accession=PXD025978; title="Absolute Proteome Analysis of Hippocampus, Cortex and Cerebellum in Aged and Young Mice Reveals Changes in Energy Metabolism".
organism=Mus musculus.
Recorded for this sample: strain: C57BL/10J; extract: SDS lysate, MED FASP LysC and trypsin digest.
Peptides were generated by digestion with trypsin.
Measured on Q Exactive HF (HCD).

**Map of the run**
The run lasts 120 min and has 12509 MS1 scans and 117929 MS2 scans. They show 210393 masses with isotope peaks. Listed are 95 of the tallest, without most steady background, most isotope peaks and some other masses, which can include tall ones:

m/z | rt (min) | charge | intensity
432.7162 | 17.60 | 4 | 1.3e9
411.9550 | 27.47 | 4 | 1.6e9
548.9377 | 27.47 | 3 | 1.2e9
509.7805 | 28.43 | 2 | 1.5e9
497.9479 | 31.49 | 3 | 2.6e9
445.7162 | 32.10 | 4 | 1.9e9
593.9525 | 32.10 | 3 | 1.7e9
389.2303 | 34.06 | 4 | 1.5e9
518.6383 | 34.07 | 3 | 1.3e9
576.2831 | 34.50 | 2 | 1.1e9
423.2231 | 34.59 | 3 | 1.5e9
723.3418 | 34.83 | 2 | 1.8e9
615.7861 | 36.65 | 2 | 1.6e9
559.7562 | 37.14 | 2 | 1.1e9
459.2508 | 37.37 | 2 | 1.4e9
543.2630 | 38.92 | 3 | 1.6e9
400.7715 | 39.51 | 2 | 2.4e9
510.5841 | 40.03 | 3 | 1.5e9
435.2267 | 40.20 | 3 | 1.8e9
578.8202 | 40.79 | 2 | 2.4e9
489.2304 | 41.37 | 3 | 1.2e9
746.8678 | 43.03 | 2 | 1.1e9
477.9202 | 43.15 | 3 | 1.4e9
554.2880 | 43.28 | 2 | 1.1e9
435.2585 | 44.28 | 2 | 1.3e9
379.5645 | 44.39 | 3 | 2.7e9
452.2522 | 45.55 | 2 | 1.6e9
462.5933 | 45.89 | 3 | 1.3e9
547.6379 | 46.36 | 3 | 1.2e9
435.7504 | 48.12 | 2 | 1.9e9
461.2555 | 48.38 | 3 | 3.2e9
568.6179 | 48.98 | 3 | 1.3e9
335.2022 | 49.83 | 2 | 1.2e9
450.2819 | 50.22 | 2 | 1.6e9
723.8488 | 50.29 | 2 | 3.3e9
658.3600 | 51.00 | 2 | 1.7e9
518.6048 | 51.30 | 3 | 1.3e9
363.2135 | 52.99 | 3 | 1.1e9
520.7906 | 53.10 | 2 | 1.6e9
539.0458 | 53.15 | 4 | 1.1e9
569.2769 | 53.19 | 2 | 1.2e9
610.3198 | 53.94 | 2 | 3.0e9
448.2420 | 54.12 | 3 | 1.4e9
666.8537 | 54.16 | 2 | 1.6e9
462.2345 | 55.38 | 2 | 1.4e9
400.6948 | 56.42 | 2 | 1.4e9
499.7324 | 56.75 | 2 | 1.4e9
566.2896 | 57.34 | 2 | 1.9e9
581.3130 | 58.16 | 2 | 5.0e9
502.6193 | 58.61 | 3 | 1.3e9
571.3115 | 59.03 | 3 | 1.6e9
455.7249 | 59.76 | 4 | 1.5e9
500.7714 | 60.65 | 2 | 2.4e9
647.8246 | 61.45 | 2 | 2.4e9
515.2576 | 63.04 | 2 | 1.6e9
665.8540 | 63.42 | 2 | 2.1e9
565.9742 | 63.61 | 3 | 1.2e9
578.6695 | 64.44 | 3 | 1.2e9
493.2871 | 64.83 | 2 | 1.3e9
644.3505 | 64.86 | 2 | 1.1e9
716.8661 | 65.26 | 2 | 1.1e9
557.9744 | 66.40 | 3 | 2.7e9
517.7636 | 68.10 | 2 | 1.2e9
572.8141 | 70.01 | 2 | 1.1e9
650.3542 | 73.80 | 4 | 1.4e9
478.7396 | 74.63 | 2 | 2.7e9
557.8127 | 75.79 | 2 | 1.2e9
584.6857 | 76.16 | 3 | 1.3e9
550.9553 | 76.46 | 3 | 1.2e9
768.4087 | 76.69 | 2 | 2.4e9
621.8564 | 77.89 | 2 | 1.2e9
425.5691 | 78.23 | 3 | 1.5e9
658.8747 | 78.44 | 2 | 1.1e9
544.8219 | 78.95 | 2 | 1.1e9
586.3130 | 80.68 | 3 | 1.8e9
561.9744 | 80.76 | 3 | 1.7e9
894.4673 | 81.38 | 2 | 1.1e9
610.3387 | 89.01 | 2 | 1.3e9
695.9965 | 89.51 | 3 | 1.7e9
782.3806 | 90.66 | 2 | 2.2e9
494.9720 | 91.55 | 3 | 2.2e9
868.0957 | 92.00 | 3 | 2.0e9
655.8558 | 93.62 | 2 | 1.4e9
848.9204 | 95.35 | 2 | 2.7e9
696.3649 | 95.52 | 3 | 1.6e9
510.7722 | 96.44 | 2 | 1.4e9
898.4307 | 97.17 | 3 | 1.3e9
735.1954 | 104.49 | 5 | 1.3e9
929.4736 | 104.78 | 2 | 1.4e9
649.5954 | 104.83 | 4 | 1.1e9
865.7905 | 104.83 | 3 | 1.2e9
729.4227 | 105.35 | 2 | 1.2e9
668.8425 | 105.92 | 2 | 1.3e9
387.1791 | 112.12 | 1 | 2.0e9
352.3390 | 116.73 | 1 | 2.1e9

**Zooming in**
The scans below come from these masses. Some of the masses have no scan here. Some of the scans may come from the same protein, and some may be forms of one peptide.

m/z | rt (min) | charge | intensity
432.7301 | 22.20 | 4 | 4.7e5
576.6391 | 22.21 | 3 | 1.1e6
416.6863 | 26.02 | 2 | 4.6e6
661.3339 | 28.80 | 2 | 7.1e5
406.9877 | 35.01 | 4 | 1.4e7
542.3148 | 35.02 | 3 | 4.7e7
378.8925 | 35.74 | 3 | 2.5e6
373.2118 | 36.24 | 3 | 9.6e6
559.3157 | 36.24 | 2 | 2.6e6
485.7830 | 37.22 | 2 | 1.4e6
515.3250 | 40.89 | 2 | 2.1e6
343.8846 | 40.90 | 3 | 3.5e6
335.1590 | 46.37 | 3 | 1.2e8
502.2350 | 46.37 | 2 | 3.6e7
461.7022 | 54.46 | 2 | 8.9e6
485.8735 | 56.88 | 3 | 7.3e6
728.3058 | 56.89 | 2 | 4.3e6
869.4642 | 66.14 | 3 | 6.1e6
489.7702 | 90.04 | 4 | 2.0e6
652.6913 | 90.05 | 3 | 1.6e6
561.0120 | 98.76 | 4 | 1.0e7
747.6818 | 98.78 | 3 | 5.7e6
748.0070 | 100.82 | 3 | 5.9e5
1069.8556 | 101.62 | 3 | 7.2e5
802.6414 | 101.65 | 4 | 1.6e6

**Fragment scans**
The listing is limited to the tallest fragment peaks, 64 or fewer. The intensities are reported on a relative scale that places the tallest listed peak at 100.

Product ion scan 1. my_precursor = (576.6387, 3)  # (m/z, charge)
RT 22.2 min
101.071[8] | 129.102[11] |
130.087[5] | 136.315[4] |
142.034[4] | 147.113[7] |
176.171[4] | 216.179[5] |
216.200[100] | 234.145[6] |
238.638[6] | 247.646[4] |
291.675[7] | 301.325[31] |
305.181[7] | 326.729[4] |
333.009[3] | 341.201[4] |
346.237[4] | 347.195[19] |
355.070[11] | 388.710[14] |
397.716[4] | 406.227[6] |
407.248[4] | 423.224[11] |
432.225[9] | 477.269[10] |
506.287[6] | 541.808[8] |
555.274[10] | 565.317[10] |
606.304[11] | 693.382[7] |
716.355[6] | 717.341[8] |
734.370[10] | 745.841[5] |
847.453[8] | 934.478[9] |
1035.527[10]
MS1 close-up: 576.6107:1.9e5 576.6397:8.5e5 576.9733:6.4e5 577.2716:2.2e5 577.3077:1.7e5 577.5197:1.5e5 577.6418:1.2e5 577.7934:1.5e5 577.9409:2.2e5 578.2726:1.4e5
What each peak is:
147.113,y1
234.145,y2
305.181,y3
406.227,y4
477.269,y5
606.304,y6
734.370,y7
847.453,y8
934.478,y9
1035.527,y10
407.248,b3
247.646,b4++
565.317,b5
693.382,b6
347.195,b6++
397.716,b7++
129.102,y1-H2O
130.087,y1-NH3
716.355,y7-H2O
717.341,y7-NH3
238.638,b4-H2O++
388.710,b7-H2O++
432.225,b8-H2O++
101.071,imm Q
Putative peptide: RLHSAQTSIQEATASK (confident, 99%)

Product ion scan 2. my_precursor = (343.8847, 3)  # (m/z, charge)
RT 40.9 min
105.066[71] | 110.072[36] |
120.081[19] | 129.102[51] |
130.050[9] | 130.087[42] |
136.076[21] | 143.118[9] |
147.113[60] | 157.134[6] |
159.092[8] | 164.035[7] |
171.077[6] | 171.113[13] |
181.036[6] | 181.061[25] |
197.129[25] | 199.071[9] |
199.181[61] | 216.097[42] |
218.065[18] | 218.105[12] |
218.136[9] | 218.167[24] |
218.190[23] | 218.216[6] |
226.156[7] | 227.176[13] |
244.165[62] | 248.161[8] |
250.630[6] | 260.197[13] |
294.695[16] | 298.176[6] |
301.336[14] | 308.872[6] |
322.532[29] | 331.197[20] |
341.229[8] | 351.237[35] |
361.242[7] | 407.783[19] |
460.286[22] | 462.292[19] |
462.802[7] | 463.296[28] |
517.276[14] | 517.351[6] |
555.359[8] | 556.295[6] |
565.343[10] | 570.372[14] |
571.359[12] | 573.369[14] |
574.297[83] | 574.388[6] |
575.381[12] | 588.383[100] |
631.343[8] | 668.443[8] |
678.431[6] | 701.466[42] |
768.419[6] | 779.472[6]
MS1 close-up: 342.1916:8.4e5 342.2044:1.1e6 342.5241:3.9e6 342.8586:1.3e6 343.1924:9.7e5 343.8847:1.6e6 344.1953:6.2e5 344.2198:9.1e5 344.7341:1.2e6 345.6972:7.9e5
What each peak is:
147.113,y1
248.161,y2
361.242,y3
517.351,y4
588.383,y5
294.695,y5++
701.466,y6
351.237,y6++
407.783,y7++
216.097,b2
129.102,y1-H2O
130.087,y1-NH3
570.372,y5-H2O
571.359,y5-NH3
462.802,y8-H2O++
463.296,y8-NH3++
199.071,b2-NH3
341.229,int IAR
Putative peptide: SQLIARLTK (confident, 99%)

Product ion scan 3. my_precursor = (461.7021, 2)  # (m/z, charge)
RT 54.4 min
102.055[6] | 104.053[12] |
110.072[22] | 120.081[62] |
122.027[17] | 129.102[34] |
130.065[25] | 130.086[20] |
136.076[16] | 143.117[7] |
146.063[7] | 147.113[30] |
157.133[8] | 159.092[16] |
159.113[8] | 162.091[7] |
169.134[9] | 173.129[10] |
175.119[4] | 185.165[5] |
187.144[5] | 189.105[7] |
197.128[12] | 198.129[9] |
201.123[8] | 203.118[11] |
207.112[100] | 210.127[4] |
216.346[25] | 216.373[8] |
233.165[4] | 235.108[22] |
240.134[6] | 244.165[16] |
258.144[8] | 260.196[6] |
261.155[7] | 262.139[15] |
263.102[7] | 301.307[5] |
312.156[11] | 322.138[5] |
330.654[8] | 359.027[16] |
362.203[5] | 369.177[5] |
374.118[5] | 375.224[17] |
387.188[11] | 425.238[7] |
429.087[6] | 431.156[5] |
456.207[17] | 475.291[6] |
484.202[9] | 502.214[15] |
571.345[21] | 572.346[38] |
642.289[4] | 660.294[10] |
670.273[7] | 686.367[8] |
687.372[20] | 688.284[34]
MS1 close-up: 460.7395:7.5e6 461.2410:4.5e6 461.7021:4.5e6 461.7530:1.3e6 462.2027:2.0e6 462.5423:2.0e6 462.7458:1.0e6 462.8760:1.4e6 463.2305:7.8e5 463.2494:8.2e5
What each peak is:
122.027,y1
235.108,y2
258.144,b2
387.188,b3
502.214,b4
688.284,b5
240.134,b2-H2O
369.177,b3-H2O
484.202,b4-H2O
670.273,b5-H2O
660.294,a5
102.055,imm E
159.092,imm W
Putative peptide: KEEDWIC (fairly confident, 95%)

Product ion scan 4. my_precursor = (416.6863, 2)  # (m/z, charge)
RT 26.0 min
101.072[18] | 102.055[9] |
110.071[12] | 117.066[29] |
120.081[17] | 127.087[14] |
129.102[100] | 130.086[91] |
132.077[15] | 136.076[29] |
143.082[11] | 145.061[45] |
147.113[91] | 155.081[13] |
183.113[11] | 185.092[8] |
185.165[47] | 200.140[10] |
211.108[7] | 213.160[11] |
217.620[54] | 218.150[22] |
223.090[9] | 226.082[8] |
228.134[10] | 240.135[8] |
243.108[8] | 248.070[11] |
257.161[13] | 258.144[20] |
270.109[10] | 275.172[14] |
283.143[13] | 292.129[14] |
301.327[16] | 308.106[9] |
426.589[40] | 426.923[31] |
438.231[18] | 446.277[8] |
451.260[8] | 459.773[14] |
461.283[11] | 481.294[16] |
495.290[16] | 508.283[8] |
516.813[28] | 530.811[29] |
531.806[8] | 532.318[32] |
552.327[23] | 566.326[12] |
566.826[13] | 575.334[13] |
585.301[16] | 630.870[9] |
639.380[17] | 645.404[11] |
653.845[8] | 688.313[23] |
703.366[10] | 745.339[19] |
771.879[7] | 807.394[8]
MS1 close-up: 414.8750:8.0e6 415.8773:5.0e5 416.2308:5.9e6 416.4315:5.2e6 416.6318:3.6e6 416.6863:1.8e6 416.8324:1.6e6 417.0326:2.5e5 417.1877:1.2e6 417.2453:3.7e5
What each peak is:
147.113,y1
275.172,y2
438.231,y3
585.301,y4
688.313,y5
745.339,y6
145.061,b2
248.070,b3
129.102,y1-H2O
130.086,y1-NH3
257.161,y2-H2O
258.144,y2-NH3
117.066,a2
308.106,int GCF
101.072,imm Q
120.081,imm F
136.076,imm Y
Putative peptide: SGCFYQK (confident, 99%)

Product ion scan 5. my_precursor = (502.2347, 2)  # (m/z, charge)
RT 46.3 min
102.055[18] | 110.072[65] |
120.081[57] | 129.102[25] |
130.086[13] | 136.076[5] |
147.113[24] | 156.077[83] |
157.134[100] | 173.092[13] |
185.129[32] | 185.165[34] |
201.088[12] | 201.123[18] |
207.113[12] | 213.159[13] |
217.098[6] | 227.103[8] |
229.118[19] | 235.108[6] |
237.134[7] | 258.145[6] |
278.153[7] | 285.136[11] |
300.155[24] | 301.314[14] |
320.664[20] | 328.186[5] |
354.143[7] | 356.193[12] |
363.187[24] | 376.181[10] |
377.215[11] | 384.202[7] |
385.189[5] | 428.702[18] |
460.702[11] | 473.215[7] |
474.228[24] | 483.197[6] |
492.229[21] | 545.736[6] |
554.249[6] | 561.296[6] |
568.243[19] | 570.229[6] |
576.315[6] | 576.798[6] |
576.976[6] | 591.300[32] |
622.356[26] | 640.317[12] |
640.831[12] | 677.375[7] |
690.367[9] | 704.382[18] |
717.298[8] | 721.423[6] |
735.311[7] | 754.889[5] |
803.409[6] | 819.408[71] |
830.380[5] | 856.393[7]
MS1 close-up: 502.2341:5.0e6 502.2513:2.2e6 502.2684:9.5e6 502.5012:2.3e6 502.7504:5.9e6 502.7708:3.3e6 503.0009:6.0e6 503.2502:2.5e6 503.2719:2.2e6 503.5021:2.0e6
What each peak is:
156.077,y1
356.193,y3
640.317,y5
320.664,y5++
385.189,y6++
856.393,y7
428.702,y7++
235.108,b2
735.311,b6
376.181,y6-H2O++
217.098,b2-H2O
483.197,b4-H2O
717.298,b6-H2O
830.380,b7-H2O
207.113,a2
354.143,int SEH
102.055,imm E
110.072,imm H
120.081,imm F
Putative peptide: FSEHFSIH (confident, 99%)

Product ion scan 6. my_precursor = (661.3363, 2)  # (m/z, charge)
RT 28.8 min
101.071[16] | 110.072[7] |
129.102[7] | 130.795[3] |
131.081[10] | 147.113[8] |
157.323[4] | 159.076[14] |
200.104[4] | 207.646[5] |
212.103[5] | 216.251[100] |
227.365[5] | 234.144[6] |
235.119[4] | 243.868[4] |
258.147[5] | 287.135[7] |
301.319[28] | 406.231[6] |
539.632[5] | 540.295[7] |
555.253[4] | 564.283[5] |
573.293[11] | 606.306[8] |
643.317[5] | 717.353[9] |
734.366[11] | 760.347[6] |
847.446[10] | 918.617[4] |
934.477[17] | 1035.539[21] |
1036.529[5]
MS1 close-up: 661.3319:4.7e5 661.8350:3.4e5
Compared with scan 1, this peptide measures about 406.24 Da lighter. Recurring here: that scan's y1, y2, y4, y6, y7, y8, y9 and y10. Shifted by that mass: scan 1's b5 to 159.076 (b2 here).
What each peak is:
147.113,y1
234.144,y2
406.231,y4
606.306,y6
734.366,y7
847.446,y8
934.477,y9
1035.539,y10
159.076,b2
287.135,b3
129.102,y1-H2O
717.353,y7-NH3
573.293,y11-H2O++
131.081,a2
101.071,imm Q
Putative peptide: SAQTSIQEATASK (confident, 99%)

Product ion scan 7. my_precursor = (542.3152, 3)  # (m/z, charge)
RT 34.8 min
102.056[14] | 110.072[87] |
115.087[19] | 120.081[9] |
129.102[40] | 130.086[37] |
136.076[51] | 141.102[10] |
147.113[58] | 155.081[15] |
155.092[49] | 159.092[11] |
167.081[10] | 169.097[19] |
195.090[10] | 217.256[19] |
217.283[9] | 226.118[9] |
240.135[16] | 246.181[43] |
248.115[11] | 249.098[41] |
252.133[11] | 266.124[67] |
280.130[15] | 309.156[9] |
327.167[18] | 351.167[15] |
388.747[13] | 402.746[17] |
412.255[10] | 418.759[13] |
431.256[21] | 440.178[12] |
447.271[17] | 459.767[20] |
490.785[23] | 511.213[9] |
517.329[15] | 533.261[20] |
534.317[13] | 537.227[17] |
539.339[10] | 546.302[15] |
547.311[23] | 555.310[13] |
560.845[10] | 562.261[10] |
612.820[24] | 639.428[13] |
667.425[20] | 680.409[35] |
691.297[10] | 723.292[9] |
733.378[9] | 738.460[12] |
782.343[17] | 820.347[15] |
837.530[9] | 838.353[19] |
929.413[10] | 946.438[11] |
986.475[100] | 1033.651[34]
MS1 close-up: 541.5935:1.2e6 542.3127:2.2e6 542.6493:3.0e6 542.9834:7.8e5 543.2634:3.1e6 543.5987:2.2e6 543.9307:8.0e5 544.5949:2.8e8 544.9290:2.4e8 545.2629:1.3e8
What each peak is:
147.113,y1
412.255,y4
738.460,y7
837.530,y8
1033.651,y10
517.329,y10++
560.845,y11++
680.409,y14++
266.124,b2
129.102,y1-H2O
130.086,y1-NH3
248.115,b2-H2O
249.098,b2-NH3
240.135,int PAA
327.167,int PAAS
110.072,imm H
Putative peptide: HQPAASPVVVRAPPAK (fairly confident, 90%)

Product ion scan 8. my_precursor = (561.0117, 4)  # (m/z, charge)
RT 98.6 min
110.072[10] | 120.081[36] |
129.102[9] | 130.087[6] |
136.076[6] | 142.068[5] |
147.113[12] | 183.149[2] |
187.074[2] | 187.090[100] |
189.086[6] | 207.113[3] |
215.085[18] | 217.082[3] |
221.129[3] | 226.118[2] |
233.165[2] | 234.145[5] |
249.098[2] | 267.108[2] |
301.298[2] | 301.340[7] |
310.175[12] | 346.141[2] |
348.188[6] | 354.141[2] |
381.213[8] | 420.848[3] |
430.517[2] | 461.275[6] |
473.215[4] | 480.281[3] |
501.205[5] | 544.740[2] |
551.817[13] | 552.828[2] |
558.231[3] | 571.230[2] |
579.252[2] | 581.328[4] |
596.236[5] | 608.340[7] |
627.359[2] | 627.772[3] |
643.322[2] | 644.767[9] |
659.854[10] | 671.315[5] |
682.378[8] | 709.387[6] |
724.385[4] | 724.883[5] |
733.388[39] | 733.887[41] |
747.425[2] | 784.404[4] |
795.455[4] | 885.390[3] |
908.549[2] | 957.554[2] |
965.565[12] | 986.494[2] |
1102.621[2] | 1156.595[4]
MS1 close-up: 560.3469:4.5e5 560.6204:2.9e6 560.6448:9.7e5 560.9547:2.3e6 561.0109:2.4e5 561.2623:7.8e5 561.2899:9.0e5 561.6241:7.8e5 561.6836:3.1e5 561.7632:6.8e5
What each peak is:
147.113,y1
234.145,y2
348.188,y3
461.275,y4
608.340,y5
709.387,y6
501.205,b4
544.740,b9++
596.236,b10++
644.767,b11++
129.102,y1-H2O
130.087,y1-NH3
346.141,b3-H2O
207.113,a2
473.215,a4
354.141,int SEH
110.072,imm H
120.081,imm F
Putative peptide: FSEHFSIHCCPPFTFLNSK (confident, 99%)

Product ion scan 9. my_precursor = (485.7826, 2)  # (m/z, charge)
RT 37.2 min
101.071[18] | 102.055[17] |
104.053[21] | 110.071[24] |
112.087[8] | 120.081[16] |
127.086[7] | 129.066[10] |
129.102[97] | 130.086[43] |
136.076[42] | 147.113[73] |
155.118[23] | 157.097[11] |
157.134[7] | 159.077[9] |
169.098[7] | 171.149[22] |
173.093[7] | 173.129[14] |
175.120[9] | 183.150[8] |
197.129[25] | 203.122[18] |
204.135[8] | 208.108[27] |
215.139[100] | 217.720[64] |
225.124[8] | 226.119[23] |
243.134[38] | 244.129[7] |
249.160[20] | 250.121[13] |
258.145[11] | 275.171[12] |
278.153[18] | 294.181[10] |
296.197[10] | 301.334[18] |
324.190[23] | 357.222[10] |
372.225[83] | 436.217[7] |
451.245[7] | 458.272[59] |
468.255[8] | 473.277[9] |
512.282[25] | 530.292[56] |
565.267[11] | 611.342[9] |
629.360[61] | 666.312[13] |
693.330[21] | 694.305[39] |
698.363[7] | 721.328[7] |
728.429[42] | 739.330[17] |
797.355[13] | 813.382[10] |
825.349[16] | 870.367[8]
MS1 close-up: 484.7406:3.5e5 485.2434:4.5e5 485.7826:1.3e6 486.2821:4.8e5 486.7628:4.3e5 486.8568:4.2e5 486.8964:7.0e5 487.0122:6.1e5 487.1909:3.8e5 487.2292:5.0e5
What each peak is:
147.113,y1
275.171,y2
372.225,y3
473.277,y4
530.292,y5
629.360,y6
728.429,y7
243.134,b2
129.102,y1-H2O
130.086,y1-NH3
258.145,y2-NH3
512.282,y5-H2O
225.124,b2-H2O
324.190,b3-H2O
102.055,a1
215.139,a2
157.097,int VG
159.077,int GT
226.119,int PQ
101.071,imm Q
Putative peptide: EIVVGTPQK (confident, 99%)

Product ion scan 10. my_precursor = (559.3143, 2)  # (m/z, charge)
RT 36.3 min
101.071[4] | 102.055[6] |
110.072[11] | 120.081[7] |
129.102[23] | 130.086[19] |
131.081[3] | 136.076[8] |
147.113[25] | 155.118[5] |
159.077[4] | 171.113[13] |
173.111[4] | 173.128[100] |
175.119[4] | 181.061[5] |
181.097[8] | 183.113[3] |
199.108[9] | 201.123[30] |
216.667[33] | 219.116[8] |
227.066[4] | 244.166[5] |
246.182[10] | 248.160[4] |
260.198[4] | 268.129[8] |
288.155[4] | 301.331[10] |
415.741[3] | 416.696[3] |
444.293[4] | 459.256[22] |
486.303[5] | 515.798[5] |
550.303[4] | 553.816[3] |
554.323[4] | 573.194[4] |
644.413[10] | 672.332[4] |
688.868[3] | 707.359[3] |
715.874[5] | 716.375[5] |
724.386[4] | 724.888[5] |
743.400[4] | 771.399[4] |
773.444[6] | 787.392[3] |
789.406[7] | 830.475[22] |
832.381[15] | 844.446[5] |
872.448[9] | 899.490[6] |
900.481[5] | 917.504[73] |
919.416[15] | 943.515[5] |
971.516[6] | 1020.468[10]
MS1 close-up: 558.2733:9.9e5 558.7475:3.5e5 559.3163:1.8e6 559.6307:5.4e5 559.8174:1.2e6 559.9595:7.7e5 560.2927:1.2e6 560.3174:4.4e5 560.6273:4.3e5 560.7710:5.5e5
What each peak is:
147.113,y1
246.182,y2
644.413,y5
773.444,y6
830.475,y7
415.741,y7++
917.504,y8
459.256,y8++
515.798,y9++
201.123,b2
288.155,b3
743.400,b7
872.448,b8
971.516,b9
129.102,y1-H2O
130.086,y1-NH3
899.490,y8-H2O
900.481,y8-NH3
183.113,b2-H2O
173.128,a2
844.446,a8
943.515,a9
550.303,precursor-H2O++
102.055,imm E
Putative peptide: SLSGELREVK (confident, 99%)

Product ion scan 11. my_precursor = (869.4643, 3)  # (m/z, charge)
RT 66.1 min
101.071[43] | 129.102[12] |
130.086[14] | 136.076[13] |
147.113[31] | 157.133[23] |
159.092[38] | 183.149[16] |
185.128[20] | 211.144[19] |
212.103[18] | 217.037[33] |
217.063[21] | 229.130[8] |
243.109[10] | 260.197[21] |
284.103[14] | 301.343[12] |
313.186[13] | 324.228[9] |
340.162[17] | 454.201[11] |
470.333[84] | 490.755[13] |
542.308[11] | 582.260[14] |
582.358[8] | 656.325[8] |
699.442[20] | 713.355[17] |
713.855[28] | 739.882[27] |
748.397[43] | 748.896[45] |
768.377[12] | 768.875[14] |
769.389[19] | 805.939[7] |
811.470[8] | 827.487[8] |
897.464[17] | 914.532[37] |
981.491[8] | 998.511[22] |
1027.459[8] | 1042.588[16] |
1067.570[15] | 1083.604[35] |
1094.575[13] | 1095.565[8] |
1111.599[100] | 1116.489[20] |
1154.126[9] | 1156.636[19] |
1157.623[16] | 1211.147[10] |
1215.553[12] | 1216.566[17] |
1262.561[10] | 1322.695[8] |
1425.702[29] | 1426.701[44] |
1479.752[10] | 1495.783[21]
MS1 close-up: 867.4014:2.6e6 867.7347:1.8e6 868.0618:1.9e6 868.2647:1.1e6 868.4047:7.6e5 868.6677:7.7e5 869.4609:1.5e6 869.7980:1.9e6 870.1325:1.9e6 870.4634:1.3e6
What each peak is:
147.113,y1
260.197,y2
470.333,y4
699.442,y6
914.532,y8
1042.588,y9
1156.636,y10
1495.783,y13
748.397,y13++
656.325,b5
897.464,b7
998.511,b8
1111.599,b9
1322.695,b11
129.102,y1-H2O
130.086,y1-NH3
739.882,y13-NH3++
284.103,b2-NH3
981.491,b8-NH3
490.755,b8-H2O++
1094.575,b9-NH3
1083.604,a9
183.149,int LP-CO
211.144,int LP
212.103,int PN
243.109,int NQ
324.228,int PLL
340.162,int PNQ
454.201,int PNQN
582.260,int PNQNQ
101.071,imm Q
159.092,imm W
748.896,y13++ M+1
Putative peptide: WNAQRIQTLPNQNQSQTQPLLK (confident, 99%)

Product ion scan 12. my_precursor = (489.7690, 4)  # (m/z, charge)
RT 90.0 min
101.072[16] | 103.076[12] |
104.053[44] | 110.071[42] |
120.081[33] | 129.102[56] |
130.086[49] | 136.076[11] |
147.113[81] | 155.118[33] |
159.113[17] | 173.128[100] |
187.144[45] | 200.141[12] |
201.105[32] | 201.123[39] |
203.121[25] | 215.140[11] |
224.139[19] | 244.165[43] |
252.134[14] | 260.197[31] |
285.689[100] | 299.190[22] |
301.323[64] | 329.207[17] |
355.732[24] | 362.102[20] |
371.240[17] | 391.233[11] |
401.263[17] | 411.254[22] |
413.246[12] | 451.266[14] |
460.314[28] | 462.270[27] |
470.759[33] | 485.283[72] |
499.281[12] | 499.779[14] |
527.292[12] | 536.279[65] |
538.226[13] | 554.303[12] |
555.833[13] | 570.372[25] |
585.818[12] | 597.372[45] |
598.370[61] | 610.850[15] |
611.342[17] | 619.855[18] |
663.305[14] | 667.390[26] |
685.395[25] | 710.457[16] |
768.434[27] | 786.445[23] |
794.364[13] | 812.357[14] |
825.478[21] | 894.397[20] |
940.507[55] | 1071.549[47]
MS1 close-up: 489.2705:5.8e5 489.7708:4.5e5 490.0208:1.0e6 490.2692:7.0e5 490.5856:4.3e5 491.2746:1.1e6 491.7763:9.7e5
What each peak is:
147.113,y1
260.197,y2
460.314,y4
597.372,y5
299.190,y5++
710.457,y6
355.732,y6++
825.478,y7
413.246,y7++
940.507,y8
470.759,y8++
1071.549,y9
536.279,y9++
585.818,y10++
215.140,b2
371.240,b3
485.283,b4
598.370,b5
685.395,b6
786.445,b7
129.102,y1-H2O
130.086,y1-NH3
667.390,b6-H2O
768.434,b7-H2O
499.779,b9-H2O++
187.144,a2
570.372,a5
173.128,int LS-CO
201.123,int LS
362.102,int MDD
451.266,int IHTV
104.053,imm M
110.071,imm H
Putative peptide: TLRNLSTVMDDIHTVLK (confident, 99%)

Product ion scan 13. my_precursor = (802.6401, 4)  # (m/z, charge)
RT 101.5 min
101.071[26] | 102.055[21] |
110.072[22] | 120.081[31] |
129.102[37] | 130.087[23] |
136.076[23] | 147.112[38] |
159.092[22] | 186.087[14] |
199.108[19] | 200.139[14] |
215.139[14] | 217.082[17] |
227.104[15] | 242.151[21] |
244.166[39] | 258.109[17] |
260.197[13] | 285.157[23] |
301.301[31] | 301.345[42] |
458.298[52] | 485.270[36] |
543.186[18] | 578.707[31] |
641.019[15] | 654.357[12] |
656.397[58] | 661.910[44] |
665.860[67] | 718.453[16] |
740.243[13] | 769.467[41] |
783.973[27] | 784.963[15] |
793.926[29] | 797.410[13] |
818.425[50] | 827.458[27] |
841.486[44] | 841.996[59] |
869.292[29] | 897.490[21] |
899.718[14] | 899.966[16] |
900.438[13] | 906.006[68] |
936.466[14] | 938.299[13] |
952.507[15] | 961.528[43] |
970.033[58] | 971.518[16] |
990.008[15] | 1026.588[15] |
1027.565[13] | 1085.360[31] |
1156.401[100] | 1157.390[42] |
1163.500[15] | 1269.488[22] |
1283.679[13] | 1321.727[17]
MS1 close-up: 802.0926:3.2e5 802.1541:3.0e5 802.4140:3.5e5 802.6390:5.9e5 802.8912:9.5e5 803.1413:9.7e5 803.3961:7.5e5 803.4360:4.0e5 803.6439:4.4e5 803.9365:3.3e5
What each peak is:
147.112,y1
260.197,y2
458.298,y4
656.397,y6
661.910,y12++
718.453,y13++
783.973,y14++
841.486,y15++
906.006,y16++
970.033,y17++
1026.588,y18++
740.243,b6
869.292,b7
1085.360,b9
543.186,b9++
1156.401,b10
578.707,b10++
1269.488,b11
1163.500,b20++
129.102,y1-H2O
130.087,y1-NH3
897.490,y16-NH3++
961.528,y17-NH3++
938.299,b8-H2O
199.108,int PT
215.139,int TI
217.082,int ES
242.151,int LQ
258.109,int QE
285.157,int LGN
101.071,imm Q
102.055,imm E
110.072,imm H
Putative peptide: DDENHEESEALQEDMLGNRLLLPTPTIK (confident, 99%)

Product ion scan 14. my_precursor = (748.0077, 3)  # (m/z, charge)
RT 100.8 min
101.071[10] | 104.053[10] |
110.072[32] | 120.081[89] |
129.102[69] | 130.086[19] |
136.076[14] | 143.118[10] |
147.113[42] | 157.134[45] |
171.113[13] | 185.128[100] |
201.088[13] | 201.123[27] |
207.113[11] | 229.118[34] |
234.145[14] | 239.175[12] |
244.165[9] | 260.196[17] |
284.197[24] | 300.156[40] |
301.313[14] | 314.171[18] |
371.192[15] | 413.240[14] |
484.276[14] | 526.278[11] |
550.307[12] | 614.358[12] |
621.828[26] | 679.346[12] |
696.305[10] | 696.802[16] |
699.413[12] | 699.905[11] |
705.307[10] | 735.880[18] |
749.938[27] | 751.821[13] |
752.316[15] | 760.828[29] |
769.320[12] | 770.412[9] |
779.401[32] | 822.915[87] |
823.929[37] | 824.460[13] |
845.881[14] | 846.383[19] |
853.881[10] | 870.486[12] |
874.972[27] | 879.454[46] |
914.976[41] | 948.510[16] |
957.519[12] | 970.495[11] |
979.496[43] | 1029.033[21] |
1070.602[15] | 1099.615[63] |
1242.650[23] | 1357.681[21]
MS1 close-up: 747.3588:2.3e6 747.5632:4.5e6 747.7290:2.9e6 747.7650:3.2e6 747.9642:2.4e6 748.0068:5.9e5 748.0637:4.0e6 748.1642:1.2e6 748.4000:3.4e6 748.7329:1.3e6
What each peak is:
147.113,y1
234.145,y2
526.278,y9++
129.102,y1-H2O
130.086,y1-NH3
207.113,a2
110.072,imm H
120.081,imm F
Putative peptide: FSEHFSIHCCPPFTFLN[+0.9840]SK (doubtful, 35%)

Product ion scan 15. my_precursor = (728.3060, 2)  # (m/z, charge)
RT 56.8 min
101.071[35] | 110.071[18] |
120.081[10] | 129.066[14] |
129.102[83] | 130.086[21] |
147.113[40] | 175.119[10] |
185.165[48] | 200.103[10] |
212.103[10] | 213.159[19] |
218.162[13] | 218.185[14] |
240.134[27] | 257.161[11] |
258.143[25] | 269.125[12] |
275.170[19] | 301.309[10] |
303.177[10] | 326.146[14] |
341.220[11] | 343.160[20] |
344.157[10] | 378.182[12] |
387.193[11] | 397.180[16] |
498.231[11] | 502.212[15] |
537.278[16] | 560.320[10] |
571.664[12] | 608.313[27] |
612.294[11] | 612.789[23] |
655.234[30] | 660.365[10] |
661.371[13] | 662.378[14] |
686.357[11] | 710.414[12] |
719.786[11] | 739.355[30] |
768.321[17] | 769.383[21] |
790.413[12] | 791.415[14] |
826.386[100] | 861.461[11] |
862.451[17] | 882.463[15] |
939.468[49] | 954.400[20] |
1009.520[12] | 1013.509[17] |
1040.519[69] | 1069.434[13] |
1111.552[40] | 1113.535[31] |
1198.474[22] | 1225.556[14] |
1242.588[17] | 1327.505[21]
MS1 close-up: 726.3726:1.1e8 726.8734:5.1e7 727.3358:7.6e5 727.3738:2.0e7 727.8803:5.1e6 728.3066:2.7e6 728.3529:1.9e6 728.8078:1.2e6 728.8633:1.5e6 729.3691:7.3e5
Against scan 3, the neutral mass is about 533.21 Da heavier. The peaks in common include scan 3's b2, b3 and b4. Moved by the same mass: scan 3's y1 to 655.234 (y6 here), y2 to 768.321 (y7 here).
What each peak is:
147.113,y1
275.170,y2
378.182,y3
655.234,y6
768.321,y7
954.400,y8
1069.434,y9
1198.474,y10
1327.505,y11
258.143,b2
387.193,b3
502.212,b4
129.102,y1-H2O
130.086,y1-NH3
257.161,y2-H2O
240.134,b2-H2O
719.786,precursor-NH3++
101.071,imm Q
Putative peptide: KEEDWICCACQK (confident, 99%)

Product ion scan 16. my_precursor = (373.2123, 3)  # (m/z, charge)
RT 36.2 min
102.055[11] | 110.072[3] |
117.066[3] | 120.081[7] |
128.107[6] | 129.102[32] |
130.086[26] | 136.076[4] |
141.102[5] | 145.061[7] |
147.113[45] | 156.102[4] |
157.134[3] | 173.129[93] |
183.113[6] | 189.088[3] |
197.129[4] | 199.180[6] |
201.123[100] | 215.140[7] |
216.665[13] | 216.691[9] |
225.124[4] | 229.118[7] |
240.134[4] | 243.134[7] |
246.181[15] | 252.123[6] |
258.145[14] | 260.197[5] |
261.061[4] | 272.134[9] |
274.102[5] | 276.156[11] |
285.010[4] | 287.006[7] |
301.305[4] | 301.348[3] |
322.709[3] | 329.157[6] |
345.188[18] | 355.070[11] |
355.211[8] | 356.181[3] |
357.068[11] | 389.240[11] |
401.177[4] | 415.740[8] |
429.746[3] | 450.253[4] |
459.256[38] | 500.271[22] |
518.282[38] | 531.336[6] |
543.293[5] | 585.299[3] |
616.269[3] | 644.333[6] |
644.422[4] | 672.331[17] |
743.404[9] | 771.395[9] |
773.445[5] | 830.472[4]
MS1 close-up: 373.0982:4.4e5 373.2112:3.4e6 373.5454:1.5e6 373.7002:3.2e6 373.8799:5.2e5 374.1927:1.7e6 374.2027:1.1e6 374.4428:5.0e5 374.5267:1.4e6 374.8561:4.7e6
Same neutral mass as scan 10, at another charge and at about the same time. Recurring here: that scan's b2, b7, y1, y2, y6, y7, y7++ and y8++.
What each peak is:
147.113,y1
246.181,y2
322.709,y5++
773.445,y6
830.472,y7
415.740,y7++
459.256,y8++
201.123,b2
743.404,b7
129.102,y1-H2O
130.086,y1-NH3
450.253,y8-H2O++
183.113,b2-H2O
173.129,a2
117.066,int SG-CO
145.061,int SG
215.140,int EL-CO
225.124,int EL-H2O
229.118,int EV
240.134,int LSG-H2O
243.134,int EL
258.145,int LSG
274.102,int SGE
102.055,imm E
Putative peptide: SLSGELREVK (confident, 99%)

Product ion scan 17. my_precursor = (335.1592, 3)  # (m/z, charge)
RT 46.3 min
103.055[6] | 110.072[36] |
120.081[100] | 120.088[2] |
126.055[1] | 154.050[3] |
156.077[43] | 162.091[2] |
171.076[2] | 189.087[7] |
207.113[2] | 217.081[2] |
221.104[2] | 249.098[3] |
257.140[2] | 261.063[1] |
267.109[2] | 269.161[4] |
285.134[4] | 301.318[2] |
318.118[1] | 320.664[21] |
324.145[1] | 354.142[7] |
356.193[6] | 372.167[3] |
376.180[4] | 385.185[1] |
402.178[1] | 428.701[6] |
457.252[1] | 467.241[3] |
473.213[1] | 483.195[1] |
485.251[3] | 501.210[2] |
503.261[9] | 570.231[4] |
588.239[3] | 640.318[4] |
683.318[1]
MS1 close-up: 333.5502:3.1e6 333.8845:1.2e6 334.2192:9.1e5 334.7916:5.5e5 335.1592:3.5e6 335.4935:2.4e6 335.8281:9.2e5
Same neutral mass as scan 5, at another charge and at about the same time. The peaks in common include scan 5's y1, y3, y5, y5++, y6++ and y7++.
What each peak is:
156.077,y1
269.161,y2
356.193,y3
503.261,y4
640.318,y5
320.664,y5++
385.185,y6++
428.701,y7++
501.210,b4
485.251,y4-H2O
376.180,y6-H2O++
483.195,b4-H2O
207.113,a2
473.213,a4
189.087,int SE-CO
217.081,int SE
249.098,int EH-H2O
257.140,int HF-CO
267.109,int EH
285.134,int HF
354.142,int SEH
372.167,int HFS
110.072,imm H
120.081,imm F
Putative peptide: FSEHFSIH (confident, 99%)

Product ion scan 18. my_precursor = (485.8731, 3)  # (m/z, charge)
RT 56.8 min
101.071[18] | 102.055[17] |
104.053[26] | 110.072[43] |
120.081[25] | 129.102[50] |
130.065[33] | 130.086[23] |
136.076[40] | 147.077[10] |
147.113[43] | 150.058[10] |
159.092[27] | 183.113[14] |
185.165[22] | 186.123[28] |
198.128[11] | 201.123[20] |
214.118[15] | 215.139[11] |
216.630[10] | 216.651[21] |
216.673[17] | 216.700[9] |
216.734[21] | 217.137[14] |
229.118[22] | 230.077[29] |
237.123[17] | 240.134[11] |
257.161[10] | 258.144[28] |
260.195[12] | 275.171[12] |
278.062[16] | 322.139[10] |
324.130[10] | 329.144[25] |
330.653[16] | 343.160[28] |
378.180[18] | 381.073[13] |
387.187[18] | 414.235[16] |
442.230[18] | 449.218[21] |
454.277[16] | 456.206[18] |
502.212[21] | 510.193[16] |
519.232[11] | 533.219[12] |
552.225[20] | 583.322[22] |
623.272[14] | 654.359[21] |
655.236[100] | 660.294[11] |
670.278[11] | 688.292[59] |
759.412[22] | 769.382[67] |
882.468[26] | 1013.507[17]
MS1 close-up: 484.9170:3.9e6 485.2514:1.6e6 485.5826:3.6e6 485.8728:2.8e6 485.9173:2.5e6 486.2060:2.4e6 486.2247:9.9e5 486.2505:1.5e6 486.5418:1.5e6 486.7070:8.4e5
The same neutral mass as scan 15, in a different charge state and at about the same time. Recurring here: scan 15's b2, b3, b4, y1, y2, y3 and y6.
What each peak is:
147.113,y1
275.171,y2
378.180,y3
449.218,y4
552.225,y5
655.236,y6
258.144,b2
387.187,b3
502.212,b4
688.292,b5
129.102,y1-H2O
130.086,y1-NH3
257.161,y2-H2O
240.134,b2-H2O
670.278,b5-H2O
660.294,a5
278.062,int CCA
381.073,int CCAC
101.071,imm Q
102.055,imm E
159.092,imm W
Putative peptide: KEEDWICCACQK (confident, 99%)

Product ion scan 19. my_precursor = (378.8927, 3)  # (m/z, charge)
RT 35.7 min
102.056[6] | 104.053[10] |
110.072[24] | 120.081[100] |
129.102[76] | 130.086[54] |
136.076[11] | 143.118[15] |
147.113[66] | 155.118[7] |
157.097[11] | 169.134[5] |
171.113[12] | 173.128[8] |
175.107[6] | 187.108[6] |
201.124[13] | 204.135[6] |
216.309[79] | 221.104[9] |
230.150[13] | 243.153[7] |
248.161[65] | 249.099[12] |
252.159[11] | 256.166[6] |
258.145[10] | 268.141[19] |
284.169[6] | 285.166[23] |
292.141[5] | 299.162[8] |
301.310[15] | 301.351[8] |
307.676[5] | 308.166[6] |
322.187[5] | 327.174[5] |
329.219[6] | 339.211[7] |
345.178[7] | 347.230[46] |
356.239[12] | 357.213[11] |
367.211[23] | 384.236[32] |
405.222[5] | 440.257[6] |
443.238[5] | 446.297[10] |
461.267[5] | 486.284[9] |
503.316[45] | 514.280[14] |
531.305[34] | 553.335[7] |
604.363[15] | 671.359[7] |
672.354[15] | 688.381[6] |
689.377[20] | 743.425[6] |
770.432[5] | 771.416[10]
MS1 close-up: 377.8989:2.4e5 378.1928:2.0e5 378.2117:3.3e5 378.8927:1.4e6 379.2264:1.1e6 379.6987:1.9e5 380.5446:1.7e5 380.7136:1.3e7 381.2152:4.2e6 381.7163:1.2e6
What each peak is:
147.113,y1
248.161,y2
347.230,y3
446.297,y4
503.316,y5
252.159,y5++
604.363,y6
285.166,b2
384.236,b3
531.305,b4
689.377,b6
129.102,y1-H2O
130.086,y1-NH3
230.150,y2-H2O
329.219,y3-H2O
486.284,y5-NH3
268.141,b2-NH3
367.211,b3-NH3
514.280,b4-NH3
307.676,b5-H2O++
308.166,b5-NH3++
671.359,b6-H2O
672.354,b6-NH3
770.432,b7-H2O
771.416,b7-NH3
356.239,a3
157.097,int GV
173.128,int VT-CO
201.124,int VT
256.166,int GVV
258.145,int TGV
357.213,int TGVV
120.081,imm F
Putative peptide: QRVFTGVVTK (confident, 99%)

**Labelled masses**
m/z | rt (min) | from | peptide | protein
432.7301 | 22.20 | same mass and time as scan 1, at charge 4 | RLHSAQTSIQEATASK | Nup210
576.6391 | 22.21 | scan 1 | RLHSAQTSIQEATASK | Nup210
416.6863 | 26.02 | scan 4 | SGCFYQK | Mobp
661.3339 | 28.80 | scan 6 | SAQTSIQEATASK | Nup210
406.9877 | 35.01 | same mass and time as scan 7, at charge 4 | HQPAASPVVVRAPPAK | Mobp
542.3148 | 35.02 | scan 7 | HQPAASPVVVRAPPAK | Mobp
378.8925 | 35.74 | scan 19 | QRVFTGVVTK | Ccar1
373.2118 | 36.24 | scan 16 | SLSGELREVK | Ccar1
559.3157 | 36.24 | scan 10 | SLSGELREVK | Ccar1
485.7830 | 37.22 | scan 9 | EIVVGTPQK | Nup210
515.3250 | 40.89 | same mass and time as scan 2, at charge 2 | SQLIARLTK | Ccar1
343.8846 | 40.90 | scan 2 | SQLIARLTK | Ccar1
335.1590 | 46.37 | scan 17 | FSEHFSIH | Mobp
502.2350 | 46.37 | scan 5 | FSEHFSIH | Mobp
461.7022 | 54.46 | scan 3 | KEEDWIC | Mobp
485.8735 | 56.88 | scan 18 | KEEDWICCACQK | Mobp
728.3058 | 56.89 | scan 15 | KEEDWICCACQK | Mobp
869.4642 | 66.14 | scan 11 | WNAQRIQTLPNQNQSQTQPLLK | Ccar1
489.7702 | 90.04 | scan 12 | TLRNLSTVMDDIHTVLK | Ccar1
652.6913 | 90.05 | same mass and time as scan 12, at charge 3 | TLRNLSTVMDDIHTVLK | Ccar1
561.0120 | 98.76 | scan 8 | FSEHFSIHCCPPFTFLNSK | Mobp
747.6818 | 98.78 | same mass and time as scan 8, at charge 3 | FSEHFSIHCCPPFTFLNSK | Mobp
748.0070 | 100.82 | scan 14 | FSEHFSIHCCPPFTFLN[+0.9840]SK (only a guess) | Mobp, if the peptide is right
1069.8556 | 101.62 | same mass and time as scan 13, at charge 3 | DDENHEESEALQEDMLGNRLLLPTPTIK | Ccar1
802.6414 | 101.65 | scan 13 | DDENHEESEALQEDMLGNRLLLPTPTIK | Ccar1

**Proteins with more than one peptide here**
- Scans 1, 6 and 9: 3 peptides of Nuclear pore membrane glycoprotein 210 (Nup210, Q9QY81). These scans cover residues 1548-1556 and 1561-1576 of its 1886 residues.
- Scans 2, 10, 11, 12, 13, 16 and 19: 6 peptides of Cell division cycle and apoptosis regulator protein 1 (Ccar1, Q8CH18). These scans cover residues 144-153, 197-218, 657-665, 981-1008, 1074-1083 and 1110-1126 of its 1146 residues.
- Scans 3, 4, 5, 7, 8, 15, 17 and 18: 6 peptides of Myelin-associated oligodendrocyte basic protein (Mobp, Q9D2P8). These scans cover residues 18-36, 49-67 and 80-95 of its 170 residues. Scan 14 may belong here too.